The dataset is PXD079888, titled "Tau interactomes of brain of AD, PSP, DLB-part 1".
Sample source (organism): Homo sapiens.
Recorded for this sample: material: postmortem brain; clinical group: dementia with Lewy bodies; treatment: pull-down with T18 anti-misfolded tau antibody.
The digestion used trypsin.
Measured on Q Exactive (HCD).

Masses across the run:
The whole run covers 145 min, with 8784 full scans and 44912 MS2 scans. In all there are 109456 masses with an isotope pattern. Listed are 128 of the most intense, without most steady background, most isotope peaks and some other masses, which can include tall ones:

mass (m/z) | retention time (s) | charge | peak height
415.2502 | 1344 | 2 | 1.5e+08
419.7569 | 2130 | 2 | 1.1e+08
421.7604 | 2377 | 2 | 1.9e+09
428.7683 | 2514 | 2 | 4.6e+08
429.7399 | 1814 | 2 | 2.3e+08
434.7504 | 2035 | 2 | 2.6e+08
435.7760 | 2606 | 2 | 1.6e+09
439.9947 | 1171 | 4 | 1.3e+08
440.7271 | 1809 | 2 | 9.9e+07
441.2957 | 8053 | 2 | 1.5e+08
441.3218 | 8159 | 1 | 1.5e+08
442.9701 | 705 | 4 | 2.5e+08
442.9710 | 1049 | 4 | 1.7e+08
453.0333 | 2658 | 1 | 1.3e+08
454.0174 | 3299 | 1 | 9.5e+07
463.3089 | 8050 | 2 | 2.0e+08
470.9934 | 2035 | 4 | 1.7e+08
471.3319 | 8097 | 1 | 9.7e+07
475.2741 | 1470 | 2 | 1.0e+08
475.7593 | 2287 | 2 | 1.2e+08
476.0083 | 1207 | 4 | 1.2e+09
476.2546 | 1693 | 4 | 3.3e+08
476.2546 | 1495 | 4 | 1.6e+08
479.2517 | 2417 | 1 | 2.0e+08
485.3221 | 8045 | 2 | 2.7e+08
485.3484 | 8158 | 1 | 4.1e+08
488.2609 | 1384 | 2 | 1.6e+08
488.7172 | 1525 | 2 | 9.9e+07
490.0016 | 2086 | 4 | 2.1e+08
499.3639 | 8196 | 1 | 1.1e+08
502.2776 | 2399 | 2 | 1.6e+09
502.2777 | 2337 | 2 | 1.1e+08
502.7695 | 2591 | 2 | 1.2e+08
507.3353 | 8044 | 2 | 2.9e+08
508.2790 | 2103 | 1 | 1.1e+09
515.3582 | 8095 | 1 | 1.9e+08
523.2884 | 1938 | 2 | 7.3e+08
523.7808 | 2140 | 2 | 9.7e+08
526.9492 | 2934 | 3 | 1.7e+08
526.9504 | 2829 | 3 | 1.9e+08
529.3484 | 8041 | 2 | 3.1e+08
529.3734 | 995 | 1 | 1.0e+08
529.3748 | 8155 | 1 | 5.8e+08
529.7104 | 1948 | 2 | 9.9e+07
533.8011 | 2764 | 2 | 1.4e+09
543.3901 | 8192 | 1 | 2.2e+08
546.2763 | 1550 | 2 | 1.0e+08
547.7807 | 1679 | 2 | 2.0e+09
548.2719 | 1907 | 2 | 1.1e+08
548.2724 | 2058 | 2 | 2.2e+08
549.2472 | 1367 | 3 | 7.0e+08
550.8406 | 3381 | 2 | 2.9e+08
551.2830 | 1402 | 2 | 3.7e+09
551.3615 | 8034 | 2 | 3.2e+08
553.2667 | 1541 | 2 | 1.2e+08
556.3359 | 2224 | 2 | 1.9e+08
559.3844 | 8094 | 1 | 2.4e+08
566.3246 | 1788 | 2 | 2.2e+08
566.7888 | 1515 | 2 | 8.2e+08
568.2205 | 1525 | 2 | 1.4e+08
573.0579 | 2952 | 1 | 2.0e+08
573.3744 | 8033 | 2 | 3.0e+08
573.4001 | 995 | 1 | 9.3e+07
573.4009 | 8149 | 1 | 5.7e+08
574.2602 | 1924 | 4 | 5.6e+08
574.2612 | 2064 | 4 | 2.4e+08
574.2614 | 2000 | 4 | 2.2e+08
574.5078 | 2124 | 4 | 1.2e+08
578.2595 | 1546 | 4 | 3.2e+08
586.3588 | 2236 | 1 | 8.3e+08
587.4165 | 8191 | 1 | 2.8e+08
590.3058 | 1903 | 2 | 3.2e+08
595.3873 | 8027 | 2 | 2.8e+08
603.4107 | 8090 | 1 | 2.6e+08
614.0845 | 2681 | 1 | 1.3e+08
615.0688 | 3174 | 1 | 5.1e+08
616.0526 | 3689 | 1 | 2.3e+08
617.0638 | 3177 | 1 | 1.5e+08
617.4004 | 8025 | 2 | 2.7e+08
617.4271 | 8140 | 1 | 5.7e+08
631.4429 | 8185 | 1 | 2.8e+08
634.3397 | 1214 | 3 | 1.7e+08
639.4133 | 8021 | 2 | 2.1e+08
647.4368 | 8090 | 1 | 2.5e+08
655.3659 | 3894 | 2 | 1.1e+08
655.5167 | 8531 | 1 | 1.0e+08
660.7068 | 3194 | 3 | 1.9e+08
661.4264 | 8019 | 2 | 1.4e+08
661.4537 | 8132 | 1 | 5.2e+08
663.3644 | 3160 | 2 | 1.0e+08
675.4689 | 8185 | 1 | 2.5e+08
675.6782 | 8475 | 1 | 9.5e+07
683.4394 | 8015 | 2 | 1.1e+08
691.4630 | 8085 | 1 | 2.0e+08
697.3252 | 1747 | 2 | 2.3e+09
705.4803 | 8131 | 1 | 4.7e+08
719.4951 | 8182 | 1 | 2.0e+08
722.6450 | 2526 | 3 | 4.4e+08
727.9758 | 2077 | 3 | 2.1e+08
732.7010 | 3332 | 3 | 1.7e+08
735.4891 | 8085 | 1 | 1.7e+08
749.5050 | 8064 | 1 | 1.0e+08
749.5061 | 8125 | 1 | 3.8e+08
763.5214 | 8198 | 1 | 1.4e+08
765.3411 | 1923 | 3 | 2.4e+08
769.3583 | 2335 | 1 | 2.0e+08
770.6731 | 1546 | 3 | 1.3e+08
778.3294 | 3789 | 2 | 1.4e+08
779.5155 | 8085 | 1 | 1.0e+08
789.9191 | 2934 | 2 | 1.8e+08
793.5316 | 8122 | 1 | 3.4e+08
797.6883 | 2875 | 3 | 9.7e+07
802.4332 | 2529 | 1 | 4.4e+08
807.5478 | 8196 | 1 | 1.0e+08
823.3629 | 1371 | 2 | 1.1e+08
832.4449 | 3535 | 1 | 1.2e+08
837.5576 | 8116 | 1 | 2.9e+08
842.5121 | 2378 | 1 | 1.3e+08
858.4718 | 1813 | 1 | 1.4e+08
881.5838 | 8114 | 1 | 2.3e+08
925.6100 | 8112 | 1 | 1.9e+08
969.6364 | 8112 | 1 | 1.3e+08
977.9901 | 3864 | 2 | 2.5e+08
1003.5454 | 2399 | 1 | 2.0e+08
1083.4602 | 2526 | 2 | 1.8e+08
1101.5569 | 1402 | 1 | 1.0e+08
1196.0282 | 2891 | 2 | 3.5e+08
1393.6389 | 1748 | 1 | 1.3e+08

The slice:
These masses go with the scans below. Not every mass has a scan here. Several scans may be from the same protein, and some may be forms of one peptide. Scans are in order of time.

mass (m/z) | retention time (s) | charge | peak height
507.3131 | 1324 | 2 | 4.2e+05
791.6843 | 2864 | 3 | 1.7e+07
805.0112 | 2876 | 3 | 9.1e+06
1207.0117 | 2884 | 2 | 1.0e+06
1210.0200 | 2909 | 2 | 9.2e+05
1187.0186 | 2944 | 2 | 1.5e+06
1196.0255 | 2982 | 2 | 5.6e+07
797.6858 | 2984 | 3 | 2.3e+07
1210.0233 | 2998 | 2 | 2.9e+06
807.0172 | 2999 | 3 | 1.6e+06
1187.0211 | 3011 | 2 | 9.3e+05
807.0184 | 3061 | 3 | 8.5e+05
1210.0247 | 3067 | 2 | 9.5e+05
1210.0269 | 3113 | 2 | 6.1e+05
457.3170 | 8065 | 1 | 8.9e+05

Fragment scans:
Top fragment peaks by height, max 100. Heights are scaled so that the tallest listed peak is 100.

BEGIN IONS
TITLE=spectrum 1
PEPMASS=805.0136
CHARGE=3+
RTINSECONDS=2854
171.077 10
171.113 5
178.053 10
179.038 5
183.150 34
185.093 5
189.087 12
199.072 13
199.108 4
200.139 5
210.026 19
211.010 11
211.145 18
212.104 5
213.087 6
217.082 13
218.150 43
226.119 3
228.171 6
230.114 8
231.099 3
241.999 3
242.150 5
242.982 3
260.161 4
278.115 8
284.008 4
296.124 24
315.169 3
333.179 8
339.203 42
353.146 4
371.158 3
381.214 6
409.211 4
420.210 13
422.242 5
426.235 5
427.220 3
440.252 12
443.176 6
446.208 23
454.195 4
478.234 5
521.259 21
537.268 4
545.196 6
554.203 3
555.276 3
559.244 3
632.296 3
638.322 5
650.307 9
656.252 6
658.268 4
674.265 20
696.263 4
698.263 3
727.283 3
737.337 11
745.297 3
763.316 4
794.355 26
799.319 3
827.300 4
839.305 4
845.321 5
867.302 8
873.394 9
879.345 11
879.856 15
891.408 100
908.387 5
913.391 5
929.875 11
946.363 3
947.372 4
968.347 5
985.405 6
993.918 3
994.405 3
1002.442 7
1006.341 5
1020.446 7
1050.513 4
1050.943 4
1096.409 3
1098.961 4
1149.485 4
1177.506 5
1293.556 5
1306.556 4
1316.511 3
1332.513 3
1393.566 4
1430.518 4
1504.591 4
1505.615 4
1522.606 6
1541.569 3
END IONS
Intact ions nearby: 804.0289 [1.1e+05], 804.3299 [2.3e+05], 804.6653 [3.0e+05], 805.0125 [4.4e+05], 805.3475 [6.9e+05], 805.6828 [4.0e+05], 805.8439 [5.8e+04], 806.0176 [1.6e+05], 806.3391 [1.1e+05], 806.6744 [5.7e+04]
Proposed sequence: ESPLQTPTEDGSEEPGSETSDAK with a sodium ion in place of a proton (+21.982 Da); the site is not settled (probable, 90%)
Identified fragments:
m/z 891.41: y9
m/z 218.15: y2
m/z 339.20: PLQ internal
m/z 183.15: PL-CO internal
m/z 794.36: y8
m/z 296.12: b3-H2O
m/z 446.21: y9^2
m/z 521.26: y5
m/z 211.15: PL internal
m/z 420.21: y4
m/z 199.07: b2-H2O
m/z 217.08: b2
m/z 189.09: a2
m/z 440.25: PLQT internal
m/z 737.34: y7
m/z 879.35: y17^2
m/z 929.88: y18^2
m/z 873.39: y9-H2O
m/z 650.31: y6
m/z 230.11: QT internal
m/z 333.18: y3
m/z 1002.44: y10-H2O
m/z 1020.45: y10
m/z 213.09: ET-H2O internal
m/z 443.18: SEEP internal
m/z 1522.61: b14
m/z 985.41: y19-NH3^2
m/z 638.32: b6-H2O
m/z 212.10: QT-H2O internal
m/z 185.09: SP internal
m/z 1293.56: y13
m/z 426.24: SPLQ internal
m/z 171.11: TP-CO internal
m/z 1177.51: b11
m/z 242.15: LQ internal
m/z 200.14: y2-H2O
m/z 199.11: TP internal
m/z 1149.49: y11
m/z 537.27: b5-H2O
m/z 409.21: b4-H2O
m/z 1098.96: y21^2
m/z 696.26: y14-NH3^2
m/z 1505.62: b14-NH3
m/z 1393.57: b13
m/z 1504.59: b14-H2O
m/z 993.92: y19^2
m/z 555.28: b5
m/z 632.30: y6-H2O
m/z 231.10: ET internal
m/z 799.32: prec-NH3^3
m/z 371.16: EPGS internal
m/z 427.22: b4
m/z 315.17: y3-H2O
m/z 1541.57: y15-H2O

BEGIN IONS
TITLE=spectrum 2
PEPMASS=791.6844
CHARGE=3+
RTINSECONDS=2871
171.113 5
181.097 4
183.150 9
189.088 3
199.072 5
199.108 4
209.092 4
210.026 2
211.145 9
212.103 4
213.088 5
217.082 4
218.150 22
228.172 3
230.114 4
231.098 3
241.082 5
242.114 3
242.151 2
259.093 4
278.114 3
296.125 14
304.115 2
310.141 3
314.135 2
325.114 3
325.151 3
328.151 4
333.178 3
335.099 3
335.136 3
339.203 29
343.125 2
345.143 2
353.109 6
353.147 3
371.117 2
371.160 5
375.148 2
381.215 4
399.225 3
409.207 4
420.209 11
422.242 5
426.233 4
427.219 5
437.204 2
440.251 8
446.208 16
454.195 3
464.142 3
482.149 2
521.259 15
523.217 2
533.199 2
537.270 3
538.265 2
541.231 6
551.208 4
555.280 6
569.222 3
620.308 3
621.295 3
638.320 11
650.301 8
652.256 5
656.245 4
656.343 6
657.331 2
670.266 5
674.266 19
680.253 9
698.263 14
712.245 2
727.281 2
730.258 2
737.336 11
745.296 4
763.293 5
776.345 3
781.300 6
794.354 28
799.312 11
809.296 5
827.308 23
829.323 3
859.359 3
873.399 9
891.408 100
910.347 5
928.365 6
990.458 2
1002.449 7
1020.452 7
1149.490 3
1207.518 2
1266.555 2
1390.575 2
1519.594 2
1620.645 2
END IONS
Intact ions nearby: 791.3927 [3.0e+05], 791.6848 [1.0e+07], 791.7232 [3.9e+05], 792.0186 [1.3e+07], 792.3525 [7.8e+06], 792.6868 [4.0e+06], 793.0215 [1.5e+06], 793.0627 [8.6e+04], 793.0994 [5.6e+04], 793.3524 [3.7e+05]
Against scan 1, the neutral mass is about 39.99 Da lighter. Recurring here: that scan's y5, y6, y7, y8, y9, y9^2, y10 and y11. Moved by the same mass, divided by the ion's charge: that scan's y17^2 to 859.36.
Proposed sequence: ESPLQTPTED[Dehydrated]GSEEPGSETSDAK (possible, 55%); or ESPLQTPTEDGS[Dehydrated]EEPGSETSDAK (unlikely, 15%); or ESPLQT[Dehydrated]PTEDGSEEPGSETSDAK (unlikely, 5%)
The peaks do not settle the modification site.
Identified fragments (top candidate):
m/z 891.41: y9
m/z 339.20: PLQ internal
m/z 794.35: y8
m/z 218.15: y2
m/z 446.21: y9^2
m/z 521.26: y5
m/z 296.13: b3-H2O
m/z 737.34: y7
m/z 638.32: b6-H2O
m/z 420.21: y4
m/z 183.15: PL-CO internal
m/z 873.40: y9-H2O
m/z 211.15: PL internal
m/z 440.25: PLQT internal
m/z 650.30: y6
m/z 1020.45: y10
m/z 1002.45: y10-H2O
m/z 555.28: b5
m/z 199.07: b2-H2O
m/z 213.09: TE-H2O internal
m/z 171.11: TP-CO internal
m/z 241.08: EE-H2O internal
m/z 427.22: b4
m/z 199.11: TP internal
m/z 230.11: QT internal
m/z 409.21: b4-H2O
m/z 259.09: EE internal
m/z 212.10: QT-H2O internal
m/z 426.23: SPLQ internal
m/z 217.08: b2
m/z 181.10: TP-H2O internal
m/z 328.15: PTE internal
m/z 310.14: PTE-H2O internal
m/z 1149.49: y11
m/z 231.10: TE internal
m/z 859.36: y17^2
m/z 569.22: PTED[Dehydrated]GS internal
m/z 333.18: y3
m/z 776.35: y8-H2O
m/z 242.11: PGS internal
m/z 399.23: a4
m/z 189.09: a2
m/z 537.27: b5-H2O
m/z 314.14: b3
m/z 1207.52: b12-NH3
m/z 437.20: y9-H2O^2
m/z 1519.59: y15
m/z 242.15: LQ internal
m/z 304.12: TSD internal
m/z 1620.65: y16
m/z 1390.58: y14

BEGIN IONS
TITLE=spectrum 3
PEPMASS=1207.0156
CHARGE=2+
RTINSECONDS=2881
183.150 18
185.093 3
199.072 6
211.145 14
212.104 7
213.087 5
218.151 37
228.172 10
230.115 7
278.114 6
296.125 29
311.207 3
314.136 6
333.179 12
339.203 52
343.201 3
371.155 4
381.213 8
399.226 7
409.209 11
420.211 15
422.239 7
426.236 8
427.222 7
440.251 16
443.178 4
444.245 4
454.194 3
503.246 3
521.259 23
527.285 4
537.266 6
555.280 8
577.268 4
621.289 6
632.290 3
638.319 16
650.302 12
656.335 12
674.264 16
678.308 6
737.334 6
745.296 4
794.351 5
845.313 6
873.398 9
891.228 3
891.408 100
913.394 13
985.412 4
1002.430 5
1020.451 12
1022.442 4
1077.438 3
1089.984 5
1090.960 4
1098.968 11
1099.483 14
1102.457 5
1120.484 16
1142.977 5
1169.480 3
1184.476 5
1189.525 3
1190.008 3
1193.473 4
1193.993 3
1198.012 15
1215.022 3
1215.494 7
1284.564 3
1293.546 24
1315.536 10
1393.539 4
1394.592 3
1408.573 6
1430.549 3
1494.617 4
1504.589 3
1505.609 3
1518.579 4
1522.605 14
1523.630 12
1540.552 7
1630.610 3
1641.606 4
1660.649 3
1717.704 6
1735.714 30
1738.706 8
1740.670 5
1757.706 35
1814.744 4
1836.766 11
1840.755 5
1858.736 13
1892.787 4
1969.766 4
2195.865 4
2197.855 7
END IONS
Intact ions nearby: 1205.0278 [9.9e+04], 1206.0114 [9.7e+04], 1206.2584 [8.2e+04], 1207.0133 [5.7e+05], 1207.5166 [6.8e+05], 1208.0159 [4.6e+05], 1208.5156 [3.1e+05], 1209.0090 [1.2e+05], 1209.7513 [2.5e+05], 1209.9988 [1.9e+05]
The same neutral mass as scan 1, in a different charge state and at about the same time. Recurring here: that scan's y5, y6, y7, y8, y9, y10, y13 and y21^2.
Proposed sequence: ESPLQTPTEDGSEEPGSETSDAK plus a sodium ion in place of a proton (+21.982 Da), site not determined (probable, 90%)
Identified fragments:
m/z 891.41: y9
m/z 339.20: PLQ internal
m/z 218.15: y2
m/z 1757.71: y17
m/z 296.13: b3-H2O
m/z 1293.55: y13
m/z 521.26: y5
m/z 183.15: PL-CO internal
m/z 1120.48: b10
m/z 440.25: PLQT internal
m/z 638.32: b6-H2O
m/z 420.21: y4
m/z 1198.01: prec-H2O^2
m/z 1522.61: b14
m/z 211.15: PL internal
m/z 1858.74: y18
m/z 656.34: b6
m/z 333.18: y3
m/z 1020.45: y10
m/z 650.30: y6
m/z 1098.97: y21^2
m/z 409.21: b4-H2O
m/z 873.40: y9-H2O
m/z 426.24: SPLQ internal
m/z 555.28: b5
m/z 230.12: QT internal
m/z 427.22: b4
m/z 212.10: QT-H2O internal
m/z 399.23: a4
m/z 537.27: b5-H2O
m/z 1408.57: y14
m/z 737.33: y7
m/z 314.14: b3
m/z 199.07: b2-H2O
m/z 1740.67: y17-NH3
m/z 1002.43: y10-H2O
m/z 794.35: y8
m/z 1840.76: y18-H2O
m/z 1102.46: b10-H2O
m/z 1089.98: y21-H2O^2
m/z 371.16: EPGS internal
m/z 2195.87: b21
m/z 527.29: a5
m/z 1969.77: y19-NH3
m/z 1892.79: b18
m/z 443.18: SEEP internal
m/z 1494.62: a14
m/z 1505.61: b14-NH3
m/z 632.29: y6-H2O
m/z 503.25: y5-H2O
m/z 185.09: SP internal
m/z 1660.65: y16
m/z 343.20: LQT internal

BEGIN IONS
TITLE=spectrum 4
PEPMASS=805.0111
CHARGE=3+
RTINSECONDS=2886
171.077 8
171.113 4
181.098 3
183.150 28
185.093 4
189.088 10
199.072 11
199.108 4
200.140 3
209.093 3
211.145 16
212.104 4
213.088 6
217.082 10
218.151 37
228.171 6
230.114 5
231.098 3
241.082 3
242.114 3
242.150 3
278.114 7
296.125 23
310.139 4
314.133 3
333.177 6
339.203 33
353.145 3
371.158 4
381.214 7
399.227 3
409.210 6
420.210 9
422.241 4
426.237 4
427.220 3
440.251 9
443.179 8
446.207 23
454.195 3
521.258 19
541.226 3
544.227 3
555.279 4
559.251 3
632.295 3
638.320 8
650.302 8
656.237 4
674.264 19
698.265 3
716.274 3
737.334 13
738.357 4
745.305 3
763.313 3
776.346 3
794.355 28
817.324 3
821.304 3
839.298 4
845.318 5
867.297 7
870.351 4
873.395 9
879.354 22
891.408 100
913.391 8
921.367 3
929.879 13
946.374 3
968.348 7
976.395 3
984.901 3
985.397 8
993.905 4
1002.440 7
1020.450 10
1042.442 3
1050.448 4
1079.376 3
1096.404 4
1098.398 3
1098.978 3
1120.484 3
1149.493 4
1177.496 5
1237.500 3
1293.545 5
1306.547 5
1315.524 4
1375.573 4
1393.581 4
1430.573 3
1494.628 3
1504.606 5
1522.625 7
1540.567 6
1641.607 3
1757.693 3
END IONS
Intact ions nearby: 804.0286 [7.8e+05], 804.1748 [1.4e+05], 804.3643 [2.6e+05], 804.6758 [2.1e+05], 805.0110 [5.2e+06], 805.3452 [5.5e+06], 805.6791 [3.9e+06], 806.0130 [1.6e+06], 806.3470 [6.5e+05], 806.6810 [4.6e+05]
The same neutral mass as scan 3, in a different charge state and at about the same time. A modification may sit on another residue here, which would move the fragments between the two sites. Shared peaks include scan 3's y6, y7, y8, y9, y10, y13, y17 and y21^2.
Proposed sequence: ESPLQTPTEDGSEEPGSETSDAK, carrying a sodium ion in place of a proton (+21.982 Da) at an undetermined site (probable, 90%)
Identified fragments:
m/z 891.41: y9
m/z 218.15: y2
m/z 339.20: PLQ internal
m/z 794.36: y8
m/z 183.15: PL-CO internal
m/z 446.21: y9^2
m/z 296.13: b3-H2O
m/z 879.35: y17^2
m/z 521.26: y5
m/z 211.15: PL internal
m/z 929.88: y18^2
m/z 737.33: y7
m/z 199.07: b2-H2O
m/z 1020.45: y10
m/z 217.08: b2
m/z 189.09: a2
m/z 440.25: PLQT internal
m/z 420.21: y4
m/z 873.40: y9-H2O
m/z 638.32: b6-H2O
m/z 443.18: SEEP internal
m/z 650.30: y6
m/z 985.40: y19-NH3^2
m/z 1002.44: y10-H2O
m/z 1522.63: b14
m/z 409.21: b4-H2O
m/z 213.09: TE-H2O internal
m/z 333.18: y3
m/z 1293.55: y13
m/z 230.11: QT internal
m/z 1504.61: b14-H2O
m/z 1177.50: b11
m/z 993.91: y19^2
m/z 1393.58: b13
m/z 1050.45: y20^2
m/z 426.24: SPLQ internal
m/z 1375.57: b13-H2O
m/z 185.09: SP internal
m/z 199.11: TP internal
m/z 870.35: y17-H2O^2
m/z 212.10: QT-H2O internal
m/z 371.16: EPGS internal
m/z 1149.49: y11
m/z 171.11: TP-CO internal
m/z 555.28: b5
m/z 984.90: y19-H2O^2
m/z 776.35: y8-H2O
m/z 1757.69: y17
m/z 427.22: b4
m/z 632.30: y6-H2O
m/z 1098.98: y21^2
m/z 242.15: LQ internal
m/z 921.37: y18-NH3^2
m/z 200.14: y2-H2O
m/z 1120.48: b10
m/z 231.10: TE internal
m/z 181.10: TP-H2O internal
m/z 242.11: PGS internal
m/z 314.13: b3
m/z 1494.63: a14
m/z 399.23: a4

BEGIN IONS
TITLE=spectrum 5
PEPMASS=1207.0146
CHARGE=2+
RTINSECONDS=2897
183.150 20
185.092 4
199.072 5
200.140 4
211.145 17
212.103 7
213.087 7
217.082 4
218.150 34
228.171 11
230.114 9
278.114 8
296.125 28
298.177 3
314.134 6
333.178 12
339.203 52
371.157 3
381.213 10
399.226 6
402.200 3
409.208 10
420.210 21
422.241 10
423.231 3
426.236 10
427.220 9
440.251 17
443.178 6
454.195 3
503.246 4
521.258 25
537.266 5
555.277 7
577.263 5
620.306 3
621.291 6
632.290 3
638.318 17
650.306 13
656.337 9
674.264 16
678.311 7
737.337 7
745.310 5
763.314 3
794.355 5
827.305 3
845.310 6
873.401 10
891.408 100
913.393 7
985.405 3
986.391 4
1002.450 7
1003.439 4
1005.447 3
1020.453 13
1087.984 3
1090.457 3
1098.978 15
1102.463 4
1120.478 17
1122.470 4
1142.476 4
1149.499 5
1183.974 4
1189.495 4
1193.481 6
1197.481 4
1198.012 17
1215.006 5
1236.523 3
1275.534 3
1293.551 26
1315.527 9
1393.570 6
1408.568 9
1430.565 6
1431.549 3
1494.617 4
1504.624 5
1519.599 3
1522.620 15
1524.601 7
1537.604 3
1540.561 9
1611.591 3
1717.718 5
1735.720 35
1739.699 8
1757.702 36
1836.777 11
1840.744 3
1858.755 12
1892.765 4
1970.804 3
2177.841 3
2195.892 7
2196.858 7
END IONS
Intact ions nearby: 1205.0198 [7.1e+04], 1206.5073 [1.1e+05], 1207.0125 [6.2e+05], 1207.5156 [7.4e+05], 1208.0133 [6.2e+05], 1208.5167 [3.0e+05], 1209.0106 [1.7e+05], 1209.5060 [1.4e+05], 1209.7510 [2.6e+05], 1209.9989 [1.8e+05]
The same precursor as scan 3 and at about the same time. Shared peaks include that scan's y8, y9, y10, y13, y14, y17, y18 and y21^2.
Proposed sequence: ESPLQTPTEDGSEEPGSETSDAK plus a sodium ion in place of a proton (+21.982 Da), site not determined (probable, 90%)
Identified fragments:
m/z 891.41: y9
m/z 339.20: PLQ internal
m/z 1757.70: y17
m/z 218.15: y2
m/z 296.13: b3-H2O
m/z 1293.55: y13
m/z 521.26: y5
m/z 420.21: y4
m/z 183.15: PL-CO internal
m/z 638.32: b6-H2O
m/z 440.25: PLQT internal
m/z 1120.48: b10
m/z 1198.01: prec-H2O^2
m/z 211.15: PL internal
m/z 1522.62: b14
m/z 1098.98: y21^2
m/z 1020.45: y10
m/z 650.31: y6
m/z 333.18: y3
m/z 1858.76: y18
m/z 873.40: y9-H2O
m/z 409.21: b4-H2O
m/z 426.24: SPLQ internal
m/z 427.22: b4
m/z 656.34: b6
m/z 230.11: QT internal
m/z 1408.57: y14
m/z 1739.70: y17-H2O
m/z 555.28: b5
m/z 1002.45: y10-H2O
m/z 2195.89: b21
m/z 737.34: y7
m/z 212.10: QT-H2O internal
m/z 314.13: b3
m/z 399.23: a4
m/z 443.18: SEEP internal
m/z 1393.57: b13
m/z 199.07: b2-H2O
m/z 1149.50: y11
m/z 1504.62: b14-H2O
m/z 794.36: y8
m/z 537.27: b5-H2O
m/z 1494.62: a14
m/z 185.09: SP internal
m/z 1892.77: b18
m/z 1003.44: y10-NH3
m/z 217.08: b2
m/z 200.14: y2-H2O
m/z 1102.46: b10-H2O
m/z 1142.48: y22^2
m/z 503.25: y5-H2O
m/z 1236.52: y12
m/z 371.16: EPGS internal
m/z 402.20: y4-H2O
m/z 1005.45: b9
m/z 1840.74: y18-H2O
m/z 985.41: y19-NH3^2
m/z 632.29: y6-H2O
m/z 1275.53: y13-H2O
m/z 2177.84: b21-H2O
m/z 1090.46: y21-NH3^2
m/z 298.18: SPL internal

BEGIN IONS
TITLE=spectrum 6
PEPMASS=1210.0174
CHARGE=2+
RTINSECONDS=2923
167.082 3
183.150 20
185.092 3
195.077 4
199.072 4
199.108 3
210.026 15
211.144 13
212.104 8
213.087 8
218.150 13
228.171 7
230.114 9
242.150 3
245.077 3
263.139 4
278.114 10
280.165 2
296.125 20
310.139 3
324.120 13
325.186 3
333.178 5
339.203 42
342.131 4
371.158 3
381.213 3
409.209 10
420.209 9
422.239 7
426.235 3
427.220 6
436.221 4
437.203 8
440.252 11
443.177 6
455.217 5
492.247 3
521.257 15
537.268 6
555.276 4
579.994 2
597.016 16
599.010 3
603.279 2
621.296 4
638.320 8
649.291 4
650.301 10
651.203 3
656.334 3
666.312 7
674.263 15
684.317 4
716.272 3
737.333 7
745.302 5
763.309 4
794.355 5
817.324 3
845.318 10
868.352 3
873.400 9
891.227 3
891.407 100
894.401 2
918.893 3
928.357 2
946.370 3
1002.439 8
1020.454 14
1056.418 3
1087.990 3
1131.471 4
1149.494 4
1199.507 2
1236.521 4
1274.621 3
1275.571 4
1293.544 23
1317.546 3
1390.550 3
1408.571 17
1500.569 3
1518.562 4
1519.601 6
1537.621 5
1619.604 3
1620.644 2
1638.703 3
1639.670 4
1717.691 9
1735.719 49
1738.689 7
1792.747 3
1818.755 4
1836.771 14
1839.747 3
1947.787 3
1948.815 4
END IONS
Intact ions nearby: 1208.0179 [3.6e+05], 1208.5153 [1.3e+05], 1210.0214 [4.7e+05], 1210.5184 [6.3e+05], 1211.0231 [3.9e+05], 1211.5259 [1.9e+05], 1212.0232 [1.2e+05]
Against scan 1, this peptide measures about 6.00 Da heavier. The peaks in common include scan 1's y5, y6, y7, y8, y9, y10, y11 and y13.
Proposed sequence: [Formyl]-ESPLQTPTEDGSEEPGSETSDAK (possible, 60%); or ES[Formyl]PLQTPTEDGSEEPGSETSDAK (unlikely, 25%)
The peaks do not settle the modification site.
Identified fragments (top candidate):
m/z 891.41: y9
m/z 1735.72: y17
m/z 339.20: PLQ internal
m/z 1293.54: y13
m/z 183.15: PL-CO internal
m/z 1408.57: y14
m/z 521.26: y5
m/z 1020.45: y10
m/z 1836.77: y18
m/z 324.12: b3-H2O
m/z 218.15: y2
m/z 211.14: PL internal
m/z 440.25: PLQT internal
m/z 650.30: y6
m/z 230.11: QT internal
m/z 420.21: y4
m/z 1717.69: y17-H2O
m/z 873.40: y9-H2O
m/z 437.20: b4-H2O
m/z 212.10: QT-H2O internal
m/z 1002.44: y10-H2O
m/z 666.31: b6-H2O
m/z 737.33: y7
m/z 427.22: a4
m/z 1519.60: y15-H2O
m/z 443.18: PTED internal
m/z 794.36: y8
m/z 455.22: b4
m/z 333.18: y3
m/z 1537.62: y15
m/z 1236.52: y12
m/z 1149.49: y11
m/z 1131.47: y11-H2O
m/z 1818.76: y18-H2O
m/z 342.13: b3
m/z 684.32: b6
m/z 371.16: EPGS internal
m/z 1947.79: y19-NH3
m/z 199.11: TP internal
m/z 1087.99: y21^2
m/z 868.35: y17^2
m/z 242.15: LQ internal
m/z 1390.55: y14-H2O
m/z 426.24: SPLQ internal
m/z 185.09: SP internal
m/z 918.89: y18^2
m/z 167.08: SP-H2O internal
m/z 245.08: b2
m/z 1620.64: y16-H2O

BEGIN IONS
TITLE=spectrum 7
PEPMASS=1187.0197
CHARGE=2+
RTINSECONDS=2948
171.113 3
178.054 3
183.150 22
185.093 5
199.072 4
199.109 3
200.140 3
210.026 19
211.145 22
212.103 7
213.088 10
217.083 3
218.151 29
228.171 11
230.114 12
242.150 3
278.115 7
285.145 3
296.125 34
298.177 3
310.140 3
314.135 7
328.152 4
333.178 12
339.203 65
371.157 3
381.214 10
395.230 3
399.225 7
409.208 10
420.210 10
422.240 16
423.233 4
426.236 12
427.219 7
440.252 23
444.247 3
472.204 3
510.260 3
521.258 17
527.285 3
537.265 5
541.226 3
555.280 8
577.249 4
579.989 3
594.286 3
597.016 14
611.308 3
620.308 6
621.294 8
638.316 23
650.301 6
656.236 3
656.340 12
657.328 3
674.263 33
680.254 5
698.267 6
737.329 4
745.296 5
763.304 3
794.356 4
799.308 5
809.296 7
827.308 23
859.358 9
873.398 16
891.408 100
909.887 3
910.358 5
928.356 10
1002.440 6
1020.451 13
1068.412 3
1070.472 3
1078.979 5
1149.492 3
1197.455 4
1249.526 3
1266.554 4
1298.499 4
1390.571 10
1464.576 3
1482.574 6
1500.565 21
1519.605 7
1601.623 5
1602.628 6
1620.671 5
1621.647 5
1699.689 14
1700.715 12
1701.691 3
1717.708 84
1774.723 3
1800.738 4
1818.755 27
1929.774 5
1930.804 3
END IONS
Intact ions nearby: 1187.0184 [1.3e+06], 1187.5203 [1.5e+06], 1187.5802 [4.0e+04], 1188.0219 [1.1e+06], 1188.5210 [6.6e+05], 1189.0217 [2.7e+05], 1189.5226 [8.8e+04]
Against scan 4, this peptide measures about 39.99 Da lighter. The peaks in common include that scan's y4, y5, y6, y7, y8, y9, y10 and y11. Moved by the same mass, divided by the ion's charge: scan 4's y17 to 1717.71, y17^2 to 859.36, y18^2 to 909.89, y21^2 to 1078.98.
Proposed sequence: ESPLQTPTED[Dehydrated]GSEEPGSETSDAK (likely, 70%); or ESPLQTPTEDGS[Dehydrated]EEPGSETSDAK (unlikely, 20%)
The peaks do not settle the modification site.
Identified fragments (top candidate):
m/z 891.41: y9
m/z 1717.71: y17
m/z 339.20: PLQ internal
m/z 296.13: b3-H2O
m/z 218.15: y2
m/z 1818.76: y18
m/z 638.32: b6-H2O
m/z 440.25: PLQT internal
m/z 211.15: PL internal
m/z 183.15: PL-CO internal
m/z 521.26: y5
m/z 873.40: y9-H2O
m/z 1699.69: y17-H2O
m/z 1020.45: y10
m/z 333.18: y3
m/z 426.24: SPLQ internal
m/z 230.11: QT internal
m/z 420.21: y4
m/z 1390.57: y14
m/z 409.21: b4-H2O
m/z 859.36: y17^2
m/z 555.28: b5
m/z 212.10: QT-H2O internal
m/z 427.22: b4
m/z 314.14: b3
m/z 1519.61: y15
m/z 399.23: a4
m/z 1002.44: y10-H2O
m/z 650.30: y6
m/z 185.09: SP internal
m/z 1929.77: y19-NH3
m/z 537.27: b5-H2O
m/z 1078.98: y21^2
m/z 1800.74: y18-H2O
m/z 794.36: y8
m/z 199.07: b2-H2O
m/z 737.33: y7
m/z 328.15: PTE internal
m/z 298.18: SPL internal
m/z 371.16: EPGS internal
m/z 217.08: b2
m/z 242.15: LQ internal
m/z 1149.49: y11
m/z 199.11: TP internal
m/z 472.20: PGSET internal
m/z 527.29: a5
m/z 909.89: y18^2
m/z 1070.47: y21-NH3^2
m/z 171.11: TP-CO internal
m/z 200.14: y2-H2O
m/z 310.14: PTE-H2O internal

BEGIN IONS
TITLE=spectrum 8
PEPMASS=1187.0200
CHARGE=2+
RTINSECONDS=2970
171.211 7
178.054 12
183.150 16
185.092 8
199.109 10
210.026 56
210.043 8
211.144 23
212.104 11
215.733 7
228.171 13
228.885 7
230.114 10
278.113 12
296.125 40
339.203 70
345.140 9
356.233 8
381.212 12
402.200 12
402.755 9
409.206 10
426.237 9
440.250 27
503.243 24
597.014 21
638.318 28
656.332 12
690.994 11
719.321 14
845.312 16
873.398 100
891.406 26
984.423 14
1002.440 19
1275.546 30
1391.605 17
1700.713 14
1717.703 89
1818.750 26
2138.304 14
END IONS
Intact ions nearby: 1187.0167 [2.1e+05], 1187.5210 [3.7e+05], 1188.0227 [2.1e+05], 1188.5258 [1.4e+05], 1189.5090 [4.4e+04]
Proposed sequence: ESPLQTPTEDGSEEPGSETSD[Dehydrated]AK (unlikely, 30%); or ESPLQTPTEDGSEEPGSETS[Dehydrated]DAK (unlikely, 10%)
The peaks do not settle the modification site.
Identified fragments (top candidate):
m/z 873.40: y9
m/z 1717.70: y17
m/z 339.20: PLQ internal
m/z 296.13: b3-H2O
m/z 1275.55: y13
m/z 638.32: b6-H2O
m/z 440.25: PLQT internal
m/z 1818.75: y18
m/z 503.24: y5
m/z 211.14: PL internal
m/z 1002.44: y10
m/z 183.15: PL-CO internal
m/z 984.42: y10-H2O
m/z 719.32: y7
m/z 656.33: b6
m/z 402.20: y4
m/z 212.10: QT-H2O internal
m/z 409.21: b4-H2O
m/z 230.11: QT internal
m/z 199.11: TP internal
m/z 426.24: SPLQ internal
m/z 185.09: SP internal

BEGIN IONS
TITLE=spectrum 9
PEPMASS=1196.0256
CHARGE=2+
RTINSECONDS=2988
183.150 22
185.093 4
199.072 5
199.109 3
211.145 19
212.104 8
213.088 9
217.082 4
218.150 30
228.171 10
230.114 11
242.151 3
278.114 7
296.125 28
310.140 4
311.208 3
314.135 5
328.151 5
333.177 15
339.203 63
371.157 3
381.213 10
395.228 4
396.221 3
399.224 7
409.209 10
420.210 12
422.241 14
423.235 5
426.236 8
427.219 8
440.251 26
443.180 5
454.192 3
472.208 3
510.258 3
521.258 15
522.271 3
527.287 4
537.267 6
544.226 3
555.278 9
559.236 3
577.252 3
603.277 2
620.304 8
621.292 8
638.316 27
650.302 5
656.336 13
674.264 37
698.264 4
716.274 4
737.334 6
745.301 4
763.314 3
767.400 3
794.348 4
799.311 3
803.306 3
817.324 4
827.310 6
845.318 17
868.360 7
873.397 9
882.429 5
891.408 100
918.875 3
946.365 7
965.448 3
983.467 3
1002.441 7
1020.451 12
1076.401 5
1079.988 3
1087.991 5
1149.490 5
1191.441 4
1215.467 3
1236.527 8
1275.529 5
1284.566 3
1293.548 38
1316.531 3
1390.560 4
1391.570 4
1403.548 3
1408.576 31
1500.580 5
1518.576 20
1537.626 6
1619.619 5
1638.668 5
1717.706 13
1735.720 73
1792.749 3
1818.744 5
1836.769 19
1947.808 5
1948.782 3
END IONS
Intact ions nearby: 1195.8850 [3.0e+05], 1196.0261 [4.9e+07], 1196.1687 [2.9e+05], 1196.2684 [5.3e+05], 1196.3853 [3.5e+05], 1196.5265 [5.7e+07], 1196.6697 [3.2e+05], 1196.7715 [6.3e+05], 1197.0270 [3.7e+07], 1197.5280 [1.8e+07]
Compared with scan 4, this peptide measures about 21.97 Da lighter. The peaks in common include that scan's y5, y6, y7, y8, y9, y10, y11 and y13. Moved by the same mass, divided by the ion's charge: that scan's y17 to 1735.72, y17^2 to 868.36, y21^2 to 1087.99.
Proposed sequence: ESPLQTPTEDGSEEPGSETSDAK (confident, 99%)
Identified fragments:
m/z 891.41: y9
m/z 1735.72: y17
m/z 339.20: PLQ internal
m/z 1293.55: y13
m/z 1408.58: y14
m/z 218.15: y2
m/z 296.13: b3-H2O
m/z 638.32: b6-H2O
m/z 440.25: PLQT internal
m/z 183.15: PL-CO internal
m/z 1836.77: y18
m/z 211.15: PL internal
m/z 521.26: y5
m/z 333.18: y3
m/z 1717.71: y17-H2O
m/z 1020.45: y10
m/z 420.21: y4
m/z 230.11: QT internal
m/z 409.21: b4-H2O
m/z 873.40: y9-H2O
m/z 555.28: b5
m/z 426.24: SPLQ internal
m/z 1236.53: y12
m/z 427.22: b4
m/z 212.10: QT-H2O internal
m/z 399.22: a4
m/z 1002.44: y10-H2O
m/z 868.36: y17^2
m/z 537.27: b5-H2O
m/z 1537.63: y15
m/z 737.33: y7
m/z 650.30: y6
m/z 1818.74: y18-H2O
m/z 1947.81: y19-NH3
m/z 443.18: PTED internal
m/z 1638.67: y16
m/z 1149.49: y11
m/z 199.07: b2-H2O
m/z 314.14: b3
m/z 328.15: PTE internal
m/z 1087.99: y21^2
m/z 1275.53: y13-H2O
m/z 185.09: SP internal
m/z 794.35: y8
m/z 1391.57: y14-H2O 13C
m/z 310.14: PTE-H2O internal
m/z 1390.56: y14-H2O
m/z 527.29: a5
m/z 217.08: b2
m/z 199.11: TP internal
m/z 472.21: PGSET internal
m/z 371.16: EPGS internal
m/z 242.15: LQ internal
m/z 559.24: PGSETS internal
m/z 983.47: b9

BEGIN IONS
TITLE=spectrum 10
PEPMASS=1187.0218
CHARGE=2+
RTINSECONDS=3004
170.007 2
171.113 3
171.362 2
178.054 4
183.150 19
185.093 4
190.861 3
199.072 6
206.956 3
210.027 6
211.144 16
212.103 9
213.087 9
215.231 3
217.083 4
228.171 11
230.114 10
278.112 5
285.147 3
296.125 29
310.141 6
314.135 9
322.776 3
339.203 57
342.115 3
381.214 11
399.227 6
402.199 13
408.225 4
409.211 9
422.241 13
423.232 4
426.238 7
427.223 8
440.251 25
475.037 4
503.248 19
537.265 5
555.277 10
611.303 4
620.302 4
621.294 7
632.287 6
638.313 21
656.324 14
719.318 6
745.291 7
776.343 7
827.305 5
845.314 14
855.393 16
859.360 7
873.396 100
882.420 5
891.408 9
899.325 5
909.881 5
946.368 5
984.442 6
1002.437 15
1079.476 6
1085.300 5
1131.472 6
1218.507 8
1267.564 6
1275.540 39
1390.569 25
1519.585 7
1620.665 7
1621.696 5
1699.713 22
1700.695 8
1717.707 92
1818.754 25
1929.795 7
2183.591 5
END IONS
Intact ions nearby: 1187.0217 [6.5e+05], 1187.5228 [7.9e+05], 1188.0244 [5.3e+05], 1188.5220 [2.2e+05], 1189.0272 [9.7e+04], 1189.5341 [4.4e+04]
Compared with scan 9, the neutral mass is about 18.01 Da lighter. Shared peaks include that scan's b2, b3, b4 and b5. Moved by the same mass: that scan's y4 to 402.20, y5 to 503.25, y6 to 632.29, y7 to 719.32, y8 to 776.34.
Proposed sequence: ESPLQTPTEDGSEEPGSETSD[Dehydrated]AK (likely, 70%); or ESPLQTPTEDGSEEPGSETS[Dehydrated]DAK (unlikely, 20%)
The peaks do not settle the modification site.
Identified fragments (top candidate):
m/z 873.40: y9
m/z 1717.71: y17
m/z 339.20: PLQ internal
m/z 1275.54: y13
m/z 296.13: b3-H2O
m/z 1390.57: y14
m/z 1818.75: y18
m/z 440.25: PLQT internal
m/z 1699.71: y17-H2O
m/z 638.31: b6-H2O
m/z 503.25: y5
m/z 183.15: PL-CO internal
m/z 855.39: y9-H2O
m/z 211.14: PL internal
m/z 1002.44: y10
m/z 656.32: b6
m/z 402.20: y4
m/z 555.28: b5
m/z 230.11: QT internal
m/z 409.21: b4-H2O
m/z 314.14: b3
m/z 212.10: QT-H2O internal
m/z 1700.70: y17-NH3
m/z 1218.51: y12
m/z 427.22: b4
m/z 1519.59: y15
m/z 1620.67: y16
m/z 426.24: SPLQ internal
m/z 1929.80: y19-NH3
m/z 859.36: y17^2
m/z 776.34: y8
m/z 1131.47: y11
m/z 399.23: a4
m/z 199.07: b2-H2O
m/z 984.44: y10-H2O
m/z 632.29: y6
m/z 719.32: y7
m/z 909.88: y18^2
m/z 537.27: b5-H2O
m/z 217.08: b2
m/z 185.09: SP internal

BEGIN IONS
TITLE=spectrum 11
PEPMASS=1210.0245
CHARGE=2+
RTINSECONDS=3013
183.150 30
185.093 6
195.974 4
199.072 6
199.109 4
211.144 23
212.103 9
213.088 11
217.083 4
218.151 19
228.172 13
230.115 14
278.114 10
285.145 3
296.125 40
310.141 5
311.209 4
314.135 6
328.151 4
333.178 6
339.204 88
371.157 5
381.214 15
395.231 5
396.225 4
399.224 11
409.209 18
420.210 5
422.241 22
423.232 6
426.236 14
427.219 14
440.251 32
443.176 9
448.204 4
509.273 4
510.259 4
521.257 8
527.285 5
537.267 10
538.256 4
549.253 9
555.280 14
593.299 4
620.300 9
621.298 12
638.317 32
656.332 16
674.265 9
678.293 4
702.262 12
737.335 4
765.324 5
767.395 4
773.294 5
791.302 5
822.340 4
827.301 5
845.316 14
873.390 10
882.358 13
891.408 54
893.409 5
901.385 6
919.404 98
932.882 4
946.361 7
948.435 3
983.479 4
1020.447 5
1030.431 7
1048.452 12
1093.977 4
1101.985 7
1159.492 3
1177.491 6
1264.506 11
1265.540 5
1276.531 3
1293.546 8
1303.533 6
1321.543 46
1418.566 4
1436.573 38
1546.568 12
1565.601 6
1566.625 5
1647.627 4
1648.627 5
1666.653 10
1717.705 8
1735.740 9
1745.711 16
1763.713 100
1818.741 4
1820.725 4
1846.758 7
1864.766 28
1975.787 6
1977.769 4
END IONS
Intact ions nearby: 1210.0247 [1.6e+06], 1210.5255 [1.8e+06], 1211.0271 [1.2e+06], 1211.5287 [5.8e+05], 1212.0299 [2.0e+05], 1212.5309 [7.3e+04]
Relative to scan 9, this peptide measures about 28.00 Da heavier. Recurring here: that scan's b2, b3, b4, b5, b9, y2, y3 and y4. Shifted by that mass: scan 9's y5 to 549.25, y6 to 678.29, y7 to 765.32, y8 to 822.34, y9 to 919.40.
Proposed sequence: ESPLQTPTEDGSEEPGSET[Formyl]SDAK (likely, 70%); or ESPLQTPTEDGSEEPGSETS[Formyl]DAK (unlikely, 15%)
The peaks do not settle the modification site.
Identified fragments (top candidate):
m/z 1763.71: y17
m/z 919.40: y9
m/z 339.20: PLQ internal
m/z 1321.54: y13
m/z 296.13: b3-H2O
m/z 1436.57: y14
m/z 638.32: b6-H2O
m/z 440.25: PLQT internal
m/z 183.15: PL-CO internal
m/z 1864.77: y18
m/z 211.14: PL internal
m/z 218.15: y2
m/z 409.21: b4-H2O
m/z 1745.71: y17-H2O
m/z 656.33: b6
m/z 426.24: SPLQ internal
m/z 555.28: b5
m/z 230.12: QT internal
m/z 427.22: b4
m/z 882.36: y17^2
m/z 1048.45: y10
m/z 1264.51: y12
m/z 399.22: a4
m/z 537.27: b5-H2O
m/z 1666.65: y16
m/z 443.18: PTED internal
m/z 212.10: QT-H2O internal
m/z 549.25: y5
m/z 1030.43: y10-H2O
m/z 1846.76: y18-H2O
m/z 1101.99: y21^2
m/z 314.14: b3
m/z 185.09: SP internal
m/z 199.07: b2-H2O
m/z 1565.60: y15
m/z 1975.79: y19-NH3
m/z 333.18: y3
m/z 1303.53: y13-H2O
m/z 901.39: y9-H2O
m/z 1177.49: y11
m/z 420.21: y4
m/z 310.14: PTE-H2O internal
m/z 527.29: a5
m/z 371.16: EPGS internal
m/z 765.32: y7
m/z 217.08: b2
m/z 328.15: PTE internal
m/z 199.11: TP internal
m/z 678.29: y6
m/z 932.88: y18^2
m/z 822.34: y8
m/z 1418.57: y14-H2O
m/z 538.26: b5-NH3
m/z 983.48: b9
m/z 1159.49: y11-H2O

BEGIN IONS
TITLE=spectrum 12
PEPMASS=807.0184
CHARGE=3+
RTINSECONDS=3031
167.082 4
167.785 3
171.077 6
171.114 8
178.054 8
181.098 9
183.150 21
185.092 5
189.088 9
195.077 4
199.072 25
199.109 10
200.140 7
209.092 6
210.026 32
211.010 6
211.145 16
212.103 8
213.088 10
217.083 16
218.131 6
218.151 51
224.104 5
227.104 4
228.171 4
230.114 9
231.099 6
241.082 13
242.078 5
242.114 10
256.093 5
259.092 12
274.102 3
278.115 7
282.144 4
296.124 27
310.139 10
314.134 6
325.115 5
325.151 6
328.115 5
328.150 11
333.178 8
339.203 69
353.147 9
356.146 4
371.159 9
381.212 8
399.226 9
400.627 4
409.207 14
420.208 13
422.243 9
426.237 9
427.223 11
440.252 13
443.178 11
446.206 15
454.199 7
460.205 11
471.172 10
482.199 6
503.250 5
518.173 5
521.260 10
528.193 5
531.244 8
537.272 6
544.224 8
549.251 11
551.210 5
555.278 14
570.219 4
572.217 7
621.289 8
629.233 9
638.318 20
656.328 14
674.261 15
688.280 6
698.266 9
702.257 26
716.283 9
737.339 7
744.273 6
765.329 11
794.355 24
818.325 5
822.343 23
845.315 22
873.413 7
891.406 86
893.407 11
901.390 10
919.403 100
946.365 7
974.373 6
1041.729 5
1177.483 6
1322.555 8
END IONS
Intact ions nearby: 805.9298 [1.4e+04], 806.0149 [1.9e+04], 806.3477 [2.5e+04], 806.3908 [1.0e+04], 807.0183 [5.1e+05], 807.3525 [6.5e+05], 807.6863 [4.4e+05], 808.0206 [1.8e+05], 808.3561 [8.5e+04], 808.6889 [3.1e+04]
Relative to scan 9, the neutral mass is about 28.00 Da heavier. The peaks in common include that scan's b2, b3, b4, b5, y2, y3 and y4. Moved by the same mass: scan 9's y5 to 549.25, y7 to 765.33, y8 to 822.34, y9 to 919.40, y11 to 1177.48.
Proposed sequence: ESPLQTPTEDGSEEPGSET[Formyl]SDAK (possible, 55%); or ESPLQTPTEDGSEEPGS[Formyl]ETSDAK (unlikely, 25%)
The peaks do not settle the modification site.
Identified fragments (top candidate):
m/z 919.40: y9
m/z 339.20: PLQ internal
m/z 218.15: y2
m/z 296.12: b3-H2O
m/z 199.07: b2-H2O
m/z 822.34: y8
m/z 638.32: b6-H2O
m/z 217.08: b2
m/z 656.33: b6
m/z 409.21: b4-H2O
m/z 555.28: b5
m/z 440.25: PLQT internal
m/z 420.21: y4
m/z 460.21: y9^2
m/z 328.15: PTE internal
m/z 549.25: y5
m/z 443.18: PTED internal
m/z 427.22: b4
m/z 765.33: y7
m/z 901.39: y9-H2O
m/z 242.11: PGS internal
m/z 310.14: PTE-H2O internal
m/z 399.23: a4
m/z 426.24: SPLQ internal
m/z 189.09: a2
m/z 371.16: EPGS internal
m/z 531.24: y5-H2O
m/z 333.18: y3
m/z 200.14: y2-H2O
m/z 1177.48: y11
m/z 537.27: b5-H2O
m/z 314.13: b3
m/z 256.09: GSE-H2O internal
m/z 224.10: PGS-H2O internal
m/z 356.15: EEP internal
m/z 274.10: GSE internal

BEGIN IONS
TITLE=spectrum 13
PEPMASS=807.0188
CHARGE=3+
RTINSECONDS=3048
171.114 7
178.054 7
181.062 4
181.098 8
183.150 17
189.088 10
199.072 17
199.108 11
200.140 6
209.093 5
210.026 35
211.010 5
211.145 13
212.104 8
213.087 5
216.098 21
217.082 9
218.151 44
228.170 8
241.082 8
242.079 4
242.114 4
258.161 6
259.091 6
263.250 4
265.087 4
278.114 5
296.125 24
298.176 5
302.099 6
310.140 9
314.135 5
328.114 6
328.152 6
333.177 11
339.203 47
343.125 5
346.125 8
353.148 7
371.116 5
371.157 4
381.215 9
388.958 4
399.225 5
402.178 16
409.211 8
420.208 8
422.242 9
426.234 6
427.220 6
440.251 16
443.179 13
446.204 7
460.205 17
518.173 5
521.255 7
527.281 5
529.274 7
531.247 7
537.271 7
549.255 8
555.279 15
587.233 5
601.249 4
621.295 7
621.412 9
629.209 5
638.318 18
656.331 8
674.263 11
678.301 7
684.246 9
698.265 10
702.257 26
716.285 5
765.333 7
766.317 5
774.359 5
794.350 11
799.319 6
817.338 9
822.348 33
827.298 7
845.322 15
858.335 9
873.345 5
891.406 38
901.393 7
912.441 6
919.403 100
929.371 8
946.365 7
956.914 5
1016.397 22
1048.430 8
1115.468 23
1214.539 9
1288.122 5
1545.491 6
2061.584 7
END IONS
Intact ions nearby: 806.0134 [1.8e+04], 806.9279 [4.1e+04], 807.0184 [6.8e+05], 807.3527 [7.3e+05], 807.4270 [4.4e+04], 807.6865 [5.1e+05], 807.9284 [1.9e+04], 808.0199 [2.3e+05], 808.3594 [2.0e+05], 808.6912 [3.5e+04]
Against scan 9, the neutral mass is about 28.00 Da heavier. Shared peaks include scan 9's b2, b3, b4, b5, y2, y3 and y4. Moved by the same mass: that scan's y5 to 549.26, y6 to 678.30, y7 to 765.33, y8 to 822.35, y9 to 919.40.
Proposed sequence: ESPLQTPTEDGSEEPGSET[Formyl]SDAK (probable, 85%)
Identified fragments:
m/z 919.40: y9
m/z 339.20: PLQ internal
m/z 218.15: y2
m/z 822.35: y8
m/z 296.13: b3-H2O
m/z 638.32: b6-H2O
m/z 460.21: y9^2
m/z 199.07: b2-H2O
m/z 440.25: PLQT internal
m/z 555.28: b5
m/z 443.18: PTED internal
m/z 333.18: y3
m/z 189.09: a2
m/z 217.08: b2
m/z 310.14: PTE-H2O internal
m/z 1048.43: y10
m/z 409.21: b4-H2O
m/z 656.33: b6
m/z 549.26: y5
m/z 346.13: TED internal
m/z 420.21: y4
m/z 765.33: y7
m/z 678.30: y6
m/z 531.25: y5-H2O
m/z 901.39: y9-H2O
m/z 537.27: b5-H2O
m/z 302.10: EDG internal
m/z 328.15: PTE internal
m/z 200.14: y2-H2O
m/z 427.22: b4
m/z 328.11: TED-H2O internal
m/z 426.23: SPLQ internal
m/z 527.28: a5
m/z 314.14: b3
m/z 399.23: a4
m/z 587.23: PTEDGS internal
m/z 298.18: SPL internal
m/z 873.35: y17-H2O^2
m/z 371.16: EPGS internal
m/z 242.11: PGS internal

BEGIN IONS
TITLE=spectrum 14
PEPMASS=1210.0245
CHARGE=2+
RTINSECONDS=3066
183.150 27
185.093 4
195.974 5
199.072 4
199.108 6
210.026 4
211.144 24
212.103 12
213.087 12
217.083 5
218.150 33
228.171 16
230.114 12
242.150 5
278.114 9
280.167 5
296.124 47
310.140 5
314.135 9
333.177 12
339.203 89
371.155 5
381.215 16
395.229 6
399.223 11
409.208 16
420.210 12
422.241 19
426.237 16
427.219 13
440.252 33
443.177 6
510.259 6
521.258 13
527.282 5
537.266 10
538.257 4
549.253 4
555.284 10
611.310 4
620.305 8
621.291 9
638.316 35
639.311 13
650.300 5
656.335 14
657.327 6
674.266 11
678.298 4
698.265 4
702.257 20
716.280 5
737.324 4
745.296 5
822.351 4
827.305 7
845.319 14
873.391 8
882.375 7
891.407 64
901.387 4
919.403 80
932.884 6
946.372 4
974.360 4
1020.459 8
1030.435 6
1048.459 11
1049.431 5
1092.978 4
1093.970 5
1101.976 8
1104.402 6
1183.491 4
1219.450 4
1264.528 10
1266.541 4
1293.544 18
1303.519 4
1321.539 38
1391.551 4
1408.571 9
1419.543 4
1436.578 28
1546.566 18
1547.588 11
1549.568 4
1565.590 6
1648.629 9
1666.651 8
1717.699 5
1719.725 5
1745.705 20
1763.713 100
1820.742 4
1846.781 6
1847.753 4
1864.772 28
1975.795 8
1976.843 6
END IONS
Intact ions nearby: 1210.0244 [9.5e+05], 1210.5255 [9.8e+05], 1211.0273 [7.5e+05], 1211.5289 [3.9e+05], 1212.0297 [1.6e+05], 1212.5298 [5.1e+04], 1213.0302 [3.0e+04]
Same neutral mass as scan 13, in a different charge state and at about the same time. A modification may sit on another residue here, which would move the fragments between the two sites. The peaks in common include scan 13's b3, b4, b5, y2, y3, y4, y8 and y9.
Proposed sequence: ESPLQTPTEDGSEEPGS[Formyl]ETSDAK (likely, 70%); or ESPLQTPTEDGSEEPGSET[Formyl]SDAK (unlikely, 10%)
The peaks do not settle the modification site.
Identified fragments (top candidate):
m/z 1763.71: y17
m/z 339.20: PLQ internal
m/z 919.40: y9
m/z 296.12: b3-H2O
m/z 1321.54: y13
m/z 638.32: b6-H2O
m/z 440.25: PLQT internal
m/z 218.15: y2
m/z 1864.77: y18
m/z 1436.58: y14
m/z 183.15: PL-CO internal
m/z 211.14: PL internal
m/z 1745.71: y17-H2O
m/z 409.21: b4-H2O
m/z 426.24: SPLQ internal
m/z 521.26: y5
m/z 427.22: b4
m/z 333.18: y3
m/z 212.10: QT-H2O internal
m/z 230.11: QT internal
m/z 420.21: y4
m/z 399.22: a4
m/z 1547.59: y15-H2O
m/z 1264.53: y12
m/z 537.27: b5-H2O
m/z 555.28: b5
m/z 314.14: b3
m/z 1975.80: y19-NH3
m/z 1666.65: y16
m/z 1101.98: y21^2
m/z 443.18: PTED internal
m/z 1030.44: y10-H2O
m/z 932.88: y18^2
m/z 199.11: TP internal
m/z 242.15: LQ internal
m/z 217.08: b2
m/z 527.28: a5
m/z 650.30: y6
m/z 199.07: b2-H2O
m/z 822.35: y8
m/z 1847.75: y18-NH3
m/z 538.26: b5-NH3
m/z 1419.54: y14-NH3
m/z 1303.52: y13-H2O
m/z 901.39: y9-H2O
m/z 1092.98: y21-H2O^2
m/z 185.09: SP internal

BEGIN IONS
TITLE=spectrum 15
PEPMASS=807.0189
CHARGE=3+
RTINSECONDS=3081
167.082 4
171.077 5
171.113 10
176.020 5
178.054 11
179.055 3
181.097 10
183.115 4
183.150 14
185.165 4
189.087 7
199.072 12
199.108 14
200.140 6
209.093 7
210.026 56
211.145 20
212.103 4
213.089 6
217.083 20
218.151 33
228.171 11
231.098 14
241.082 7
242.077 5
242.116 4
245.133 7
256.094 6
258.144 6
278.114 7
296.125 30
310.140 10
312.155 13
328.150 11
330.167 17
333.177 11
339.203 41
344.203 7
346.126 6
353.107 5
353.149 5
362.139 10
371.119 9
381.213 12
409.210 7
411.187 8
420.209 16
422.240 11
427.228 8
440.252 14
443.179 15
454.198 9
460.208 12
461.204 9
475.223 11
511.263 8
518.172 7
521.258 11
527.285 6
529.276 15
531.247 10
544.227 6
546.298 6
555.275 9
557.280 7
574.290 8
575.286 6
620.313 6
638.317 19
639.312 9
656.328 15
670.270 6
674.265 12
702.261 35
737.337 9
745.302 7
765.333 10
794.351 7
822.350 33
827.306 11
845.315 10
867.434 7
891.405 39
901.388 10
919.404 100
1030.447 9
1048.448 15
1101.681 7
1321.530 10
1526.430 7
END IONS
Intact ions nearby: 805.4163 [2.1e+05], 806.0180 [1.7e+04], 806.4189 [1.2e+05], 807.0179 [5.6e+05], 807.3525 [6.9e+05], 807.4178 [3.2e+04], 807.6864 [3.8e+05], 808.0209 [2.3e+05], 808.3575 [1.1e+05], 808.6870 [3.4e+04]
The same precursor as scan 13. A modification may sit on another residue here, which would move the fragments between the two sites. Recurring here: scan 13's y2, y3, y4, y7, y8, y9, y9^2 and y10.
Proposed sequence: ESPLQTPTEDGSEEPGS[Formyl]ETSDAK (likely, 75%); or ESPLQTPTEDGSEEPGSET[Formyl]SDAK (unlikely, 10%)
The peaks do not settle the modification site.
Identified fragments (top candidate):
m/z 919.40: y9
m/z 339.20: PLQ internal
m/z 218.15: y2
m/z 822.35: y8
m/z 296.13: b3-H2O
m/z 217.08: b2
m/z 638.32: b6-H2O
m/z 420.21: y4
m/z 1048.45: y10
m/z 656.33: b6
m/z 443.18: PTED internal
m/z 440.25: PLQT internal
m/z 199.07: b2-H2O
m/z 460.21: y9^2
m/z 333.18: y3
m/z 328.15: PTE internal
m/z 521.26: y5
m/z 765.33: y7
m/z 901.39: y9-H2O
m/z 310.14: PTE-H2O internal
m/z 1321.53: y13
m/z 1030.45: y10-H2O
m/z 555.28: b5
m/z 409.21: b4-H2O
m/z 189.09: a2
m/z 200.14: y2-H2O
m/z 346.13: TED internal
m/z 527.29: a5

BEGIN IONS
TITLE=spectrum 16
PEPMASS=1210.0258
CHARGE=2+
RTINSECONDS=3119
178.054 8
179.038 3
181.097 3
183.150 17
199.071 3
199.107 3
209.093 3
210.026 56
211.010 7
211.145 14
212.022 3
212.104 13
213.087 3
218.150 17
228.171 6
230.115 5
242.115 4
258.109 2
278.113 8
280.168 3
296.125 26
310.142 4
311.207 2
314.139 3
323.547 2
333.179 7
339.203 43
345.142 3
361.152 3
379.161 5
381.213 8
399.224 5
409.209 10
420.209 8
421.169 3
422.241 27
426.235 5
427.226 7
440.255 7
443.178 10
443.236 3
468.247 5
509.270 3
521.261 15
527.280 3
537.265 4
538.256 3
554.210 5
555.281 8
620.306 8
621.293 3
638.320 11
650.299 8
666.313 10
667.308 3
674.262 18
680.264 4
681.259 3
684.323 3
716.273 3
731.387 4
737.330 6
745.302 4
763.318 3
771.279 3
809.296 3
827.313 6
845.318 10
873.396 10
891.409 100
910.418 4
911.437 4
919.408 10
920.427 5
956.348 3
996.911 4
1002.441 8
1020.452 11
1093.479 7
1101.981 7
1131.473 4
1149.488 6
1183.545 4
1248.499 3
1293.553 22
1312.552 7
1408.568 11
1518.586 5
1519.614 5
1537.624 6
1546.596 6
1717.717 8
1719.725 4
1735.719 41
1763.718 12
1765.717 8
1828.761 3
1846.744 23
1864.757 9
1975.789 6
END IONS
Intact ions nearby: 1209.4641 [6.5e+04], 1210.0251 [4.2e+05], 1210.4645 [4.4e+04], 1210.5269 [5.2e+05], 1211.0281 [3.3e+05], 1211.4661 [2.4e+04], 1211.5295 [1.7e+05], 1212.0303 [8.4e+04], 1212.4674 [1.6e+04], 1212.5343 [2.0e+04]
Same neutral mass as scan 13, in a different charge state. A modification may sit on another residue here, which would move the fragments between the two sites. Recurring here: that scan's b3, b4, b5, y2, y3 and y4.
Proposed sequence: ESPLQT[Formyl]PTEDGSEEPGSETSDAK (probable, 90%)
Identified fragments:
m/z 891.41: y9
m/z 339.20: PLQ internal
m/z 1735.72: y17
m/z 296.13: b3-H2O
m/z 1846.74: y18-H2O
m/z 1293.55: y13
m/z 183.15: PL-CO internal
m/z 218.15: y2
m/z 521.26: y5
m/z 211.15: PL internal
m/z 1408.57: y14
m/z 1020.45: y10
m/z 409.21: b4-H2O
m/z 443.18: PTED internal
m/z 873.40: y9-H2O
m/z 666.31: b6-H2O
m/z 1864.76: y18
m/z 420.21: y4
m/z 1002.44: y10-H2O
m/z 555.28: b5
m/z 650.30: y6
m/z 1717.72: y17-H2O
m/z 1101.98: y21^2
m/z 427.23: b4
m/z 1093.48: y21-NH3^2
m/z 333.18: y3
m/z 1149.49: y11
m/z 737.33: y7
m/z 1537.62: y15
m/z 1975.79: y19-NH3
m/z 468.25: PLQT[Formyl] internal
m/z 426.24: SPLQ internal
m/z 399.22: a4
m/z 230.12: QT[Formyl]-CO internal
m/z 1519.61: y15-H2O
m/z 242.12: PGS internal
m/z 537.27: b5-H2O
m/z 1131.47: y11-H2O
m/z 996.91: y19^2
m/z 527.28: a5
m/z 538.26: b5-NH3
m/z 199.11: PT internal
m/z 314.14: b3
m/z 181.10: PT-H2O internal
m/z 684.32: b6
m/z 199.07: b2-H2O
m/z 258.11: QT[Formyl] internal

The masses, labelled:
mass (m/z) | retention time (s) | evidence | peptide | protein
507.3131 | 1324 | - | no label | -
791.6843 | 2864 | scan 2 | ESPLQTPTED[Dehydrated]GSEEPGSETSDAK (uncertain) | MAPT, if the peptide is right
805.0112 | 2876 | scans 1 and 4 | ESPLQTPTEDGSEEPGSETSDAK plus a sodium ion in place of a proton (+21.982 Da), site not determined | MAPT
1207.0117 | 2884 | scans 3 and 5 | ESPLQTPTEDGSEEPGSETSDAK with a sodium ion in place of a proton (+21.982 Da) (unlocalised) | MAPT
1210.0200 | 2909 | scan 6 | [Formyl]-ESPLQTPTEDGSEEPGSETSDAK (site uncertain) | MAPT
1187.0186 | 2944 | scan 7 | ESPLQTPTED[Dehydrated]GSEEPGSETSDAK (site uncertain) | MAPT
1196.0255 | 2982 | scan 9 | ESPLQTPTEDGSEEPGSETSDAK | MAPT
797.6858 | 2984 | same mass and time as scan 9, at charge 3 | ESPLQTPTEDGSEEPGSETSDAK | MAPT
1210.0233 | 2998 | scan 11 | ESPLQTPTEDGSEEPGSET[Formyl]SDAK (site uncertain) | MAPT
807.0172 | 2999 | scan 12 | ESPLQTPTEDGSEEPGSET[Formyl]SDAK (site uncertain) | MAPT
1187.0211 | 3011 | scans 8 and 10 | ESPLQTPTEDGSEEPGSETSD[Dehydrated]AK (site uncertain) | MAPT
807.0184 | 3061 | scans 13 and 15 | ESPLQTPTEDGSEEPGSET[Formyl]SDAK | MAPT
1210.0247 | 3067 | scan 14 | ESPLQTPTEDGSEEPGS[Formyl]ETSDAK (uncertain) | MAPT, if the peptide is right
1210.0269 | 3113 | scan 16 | ESPLQT[Formyl]PTEDGSEEPGSETSDAK | MAPT
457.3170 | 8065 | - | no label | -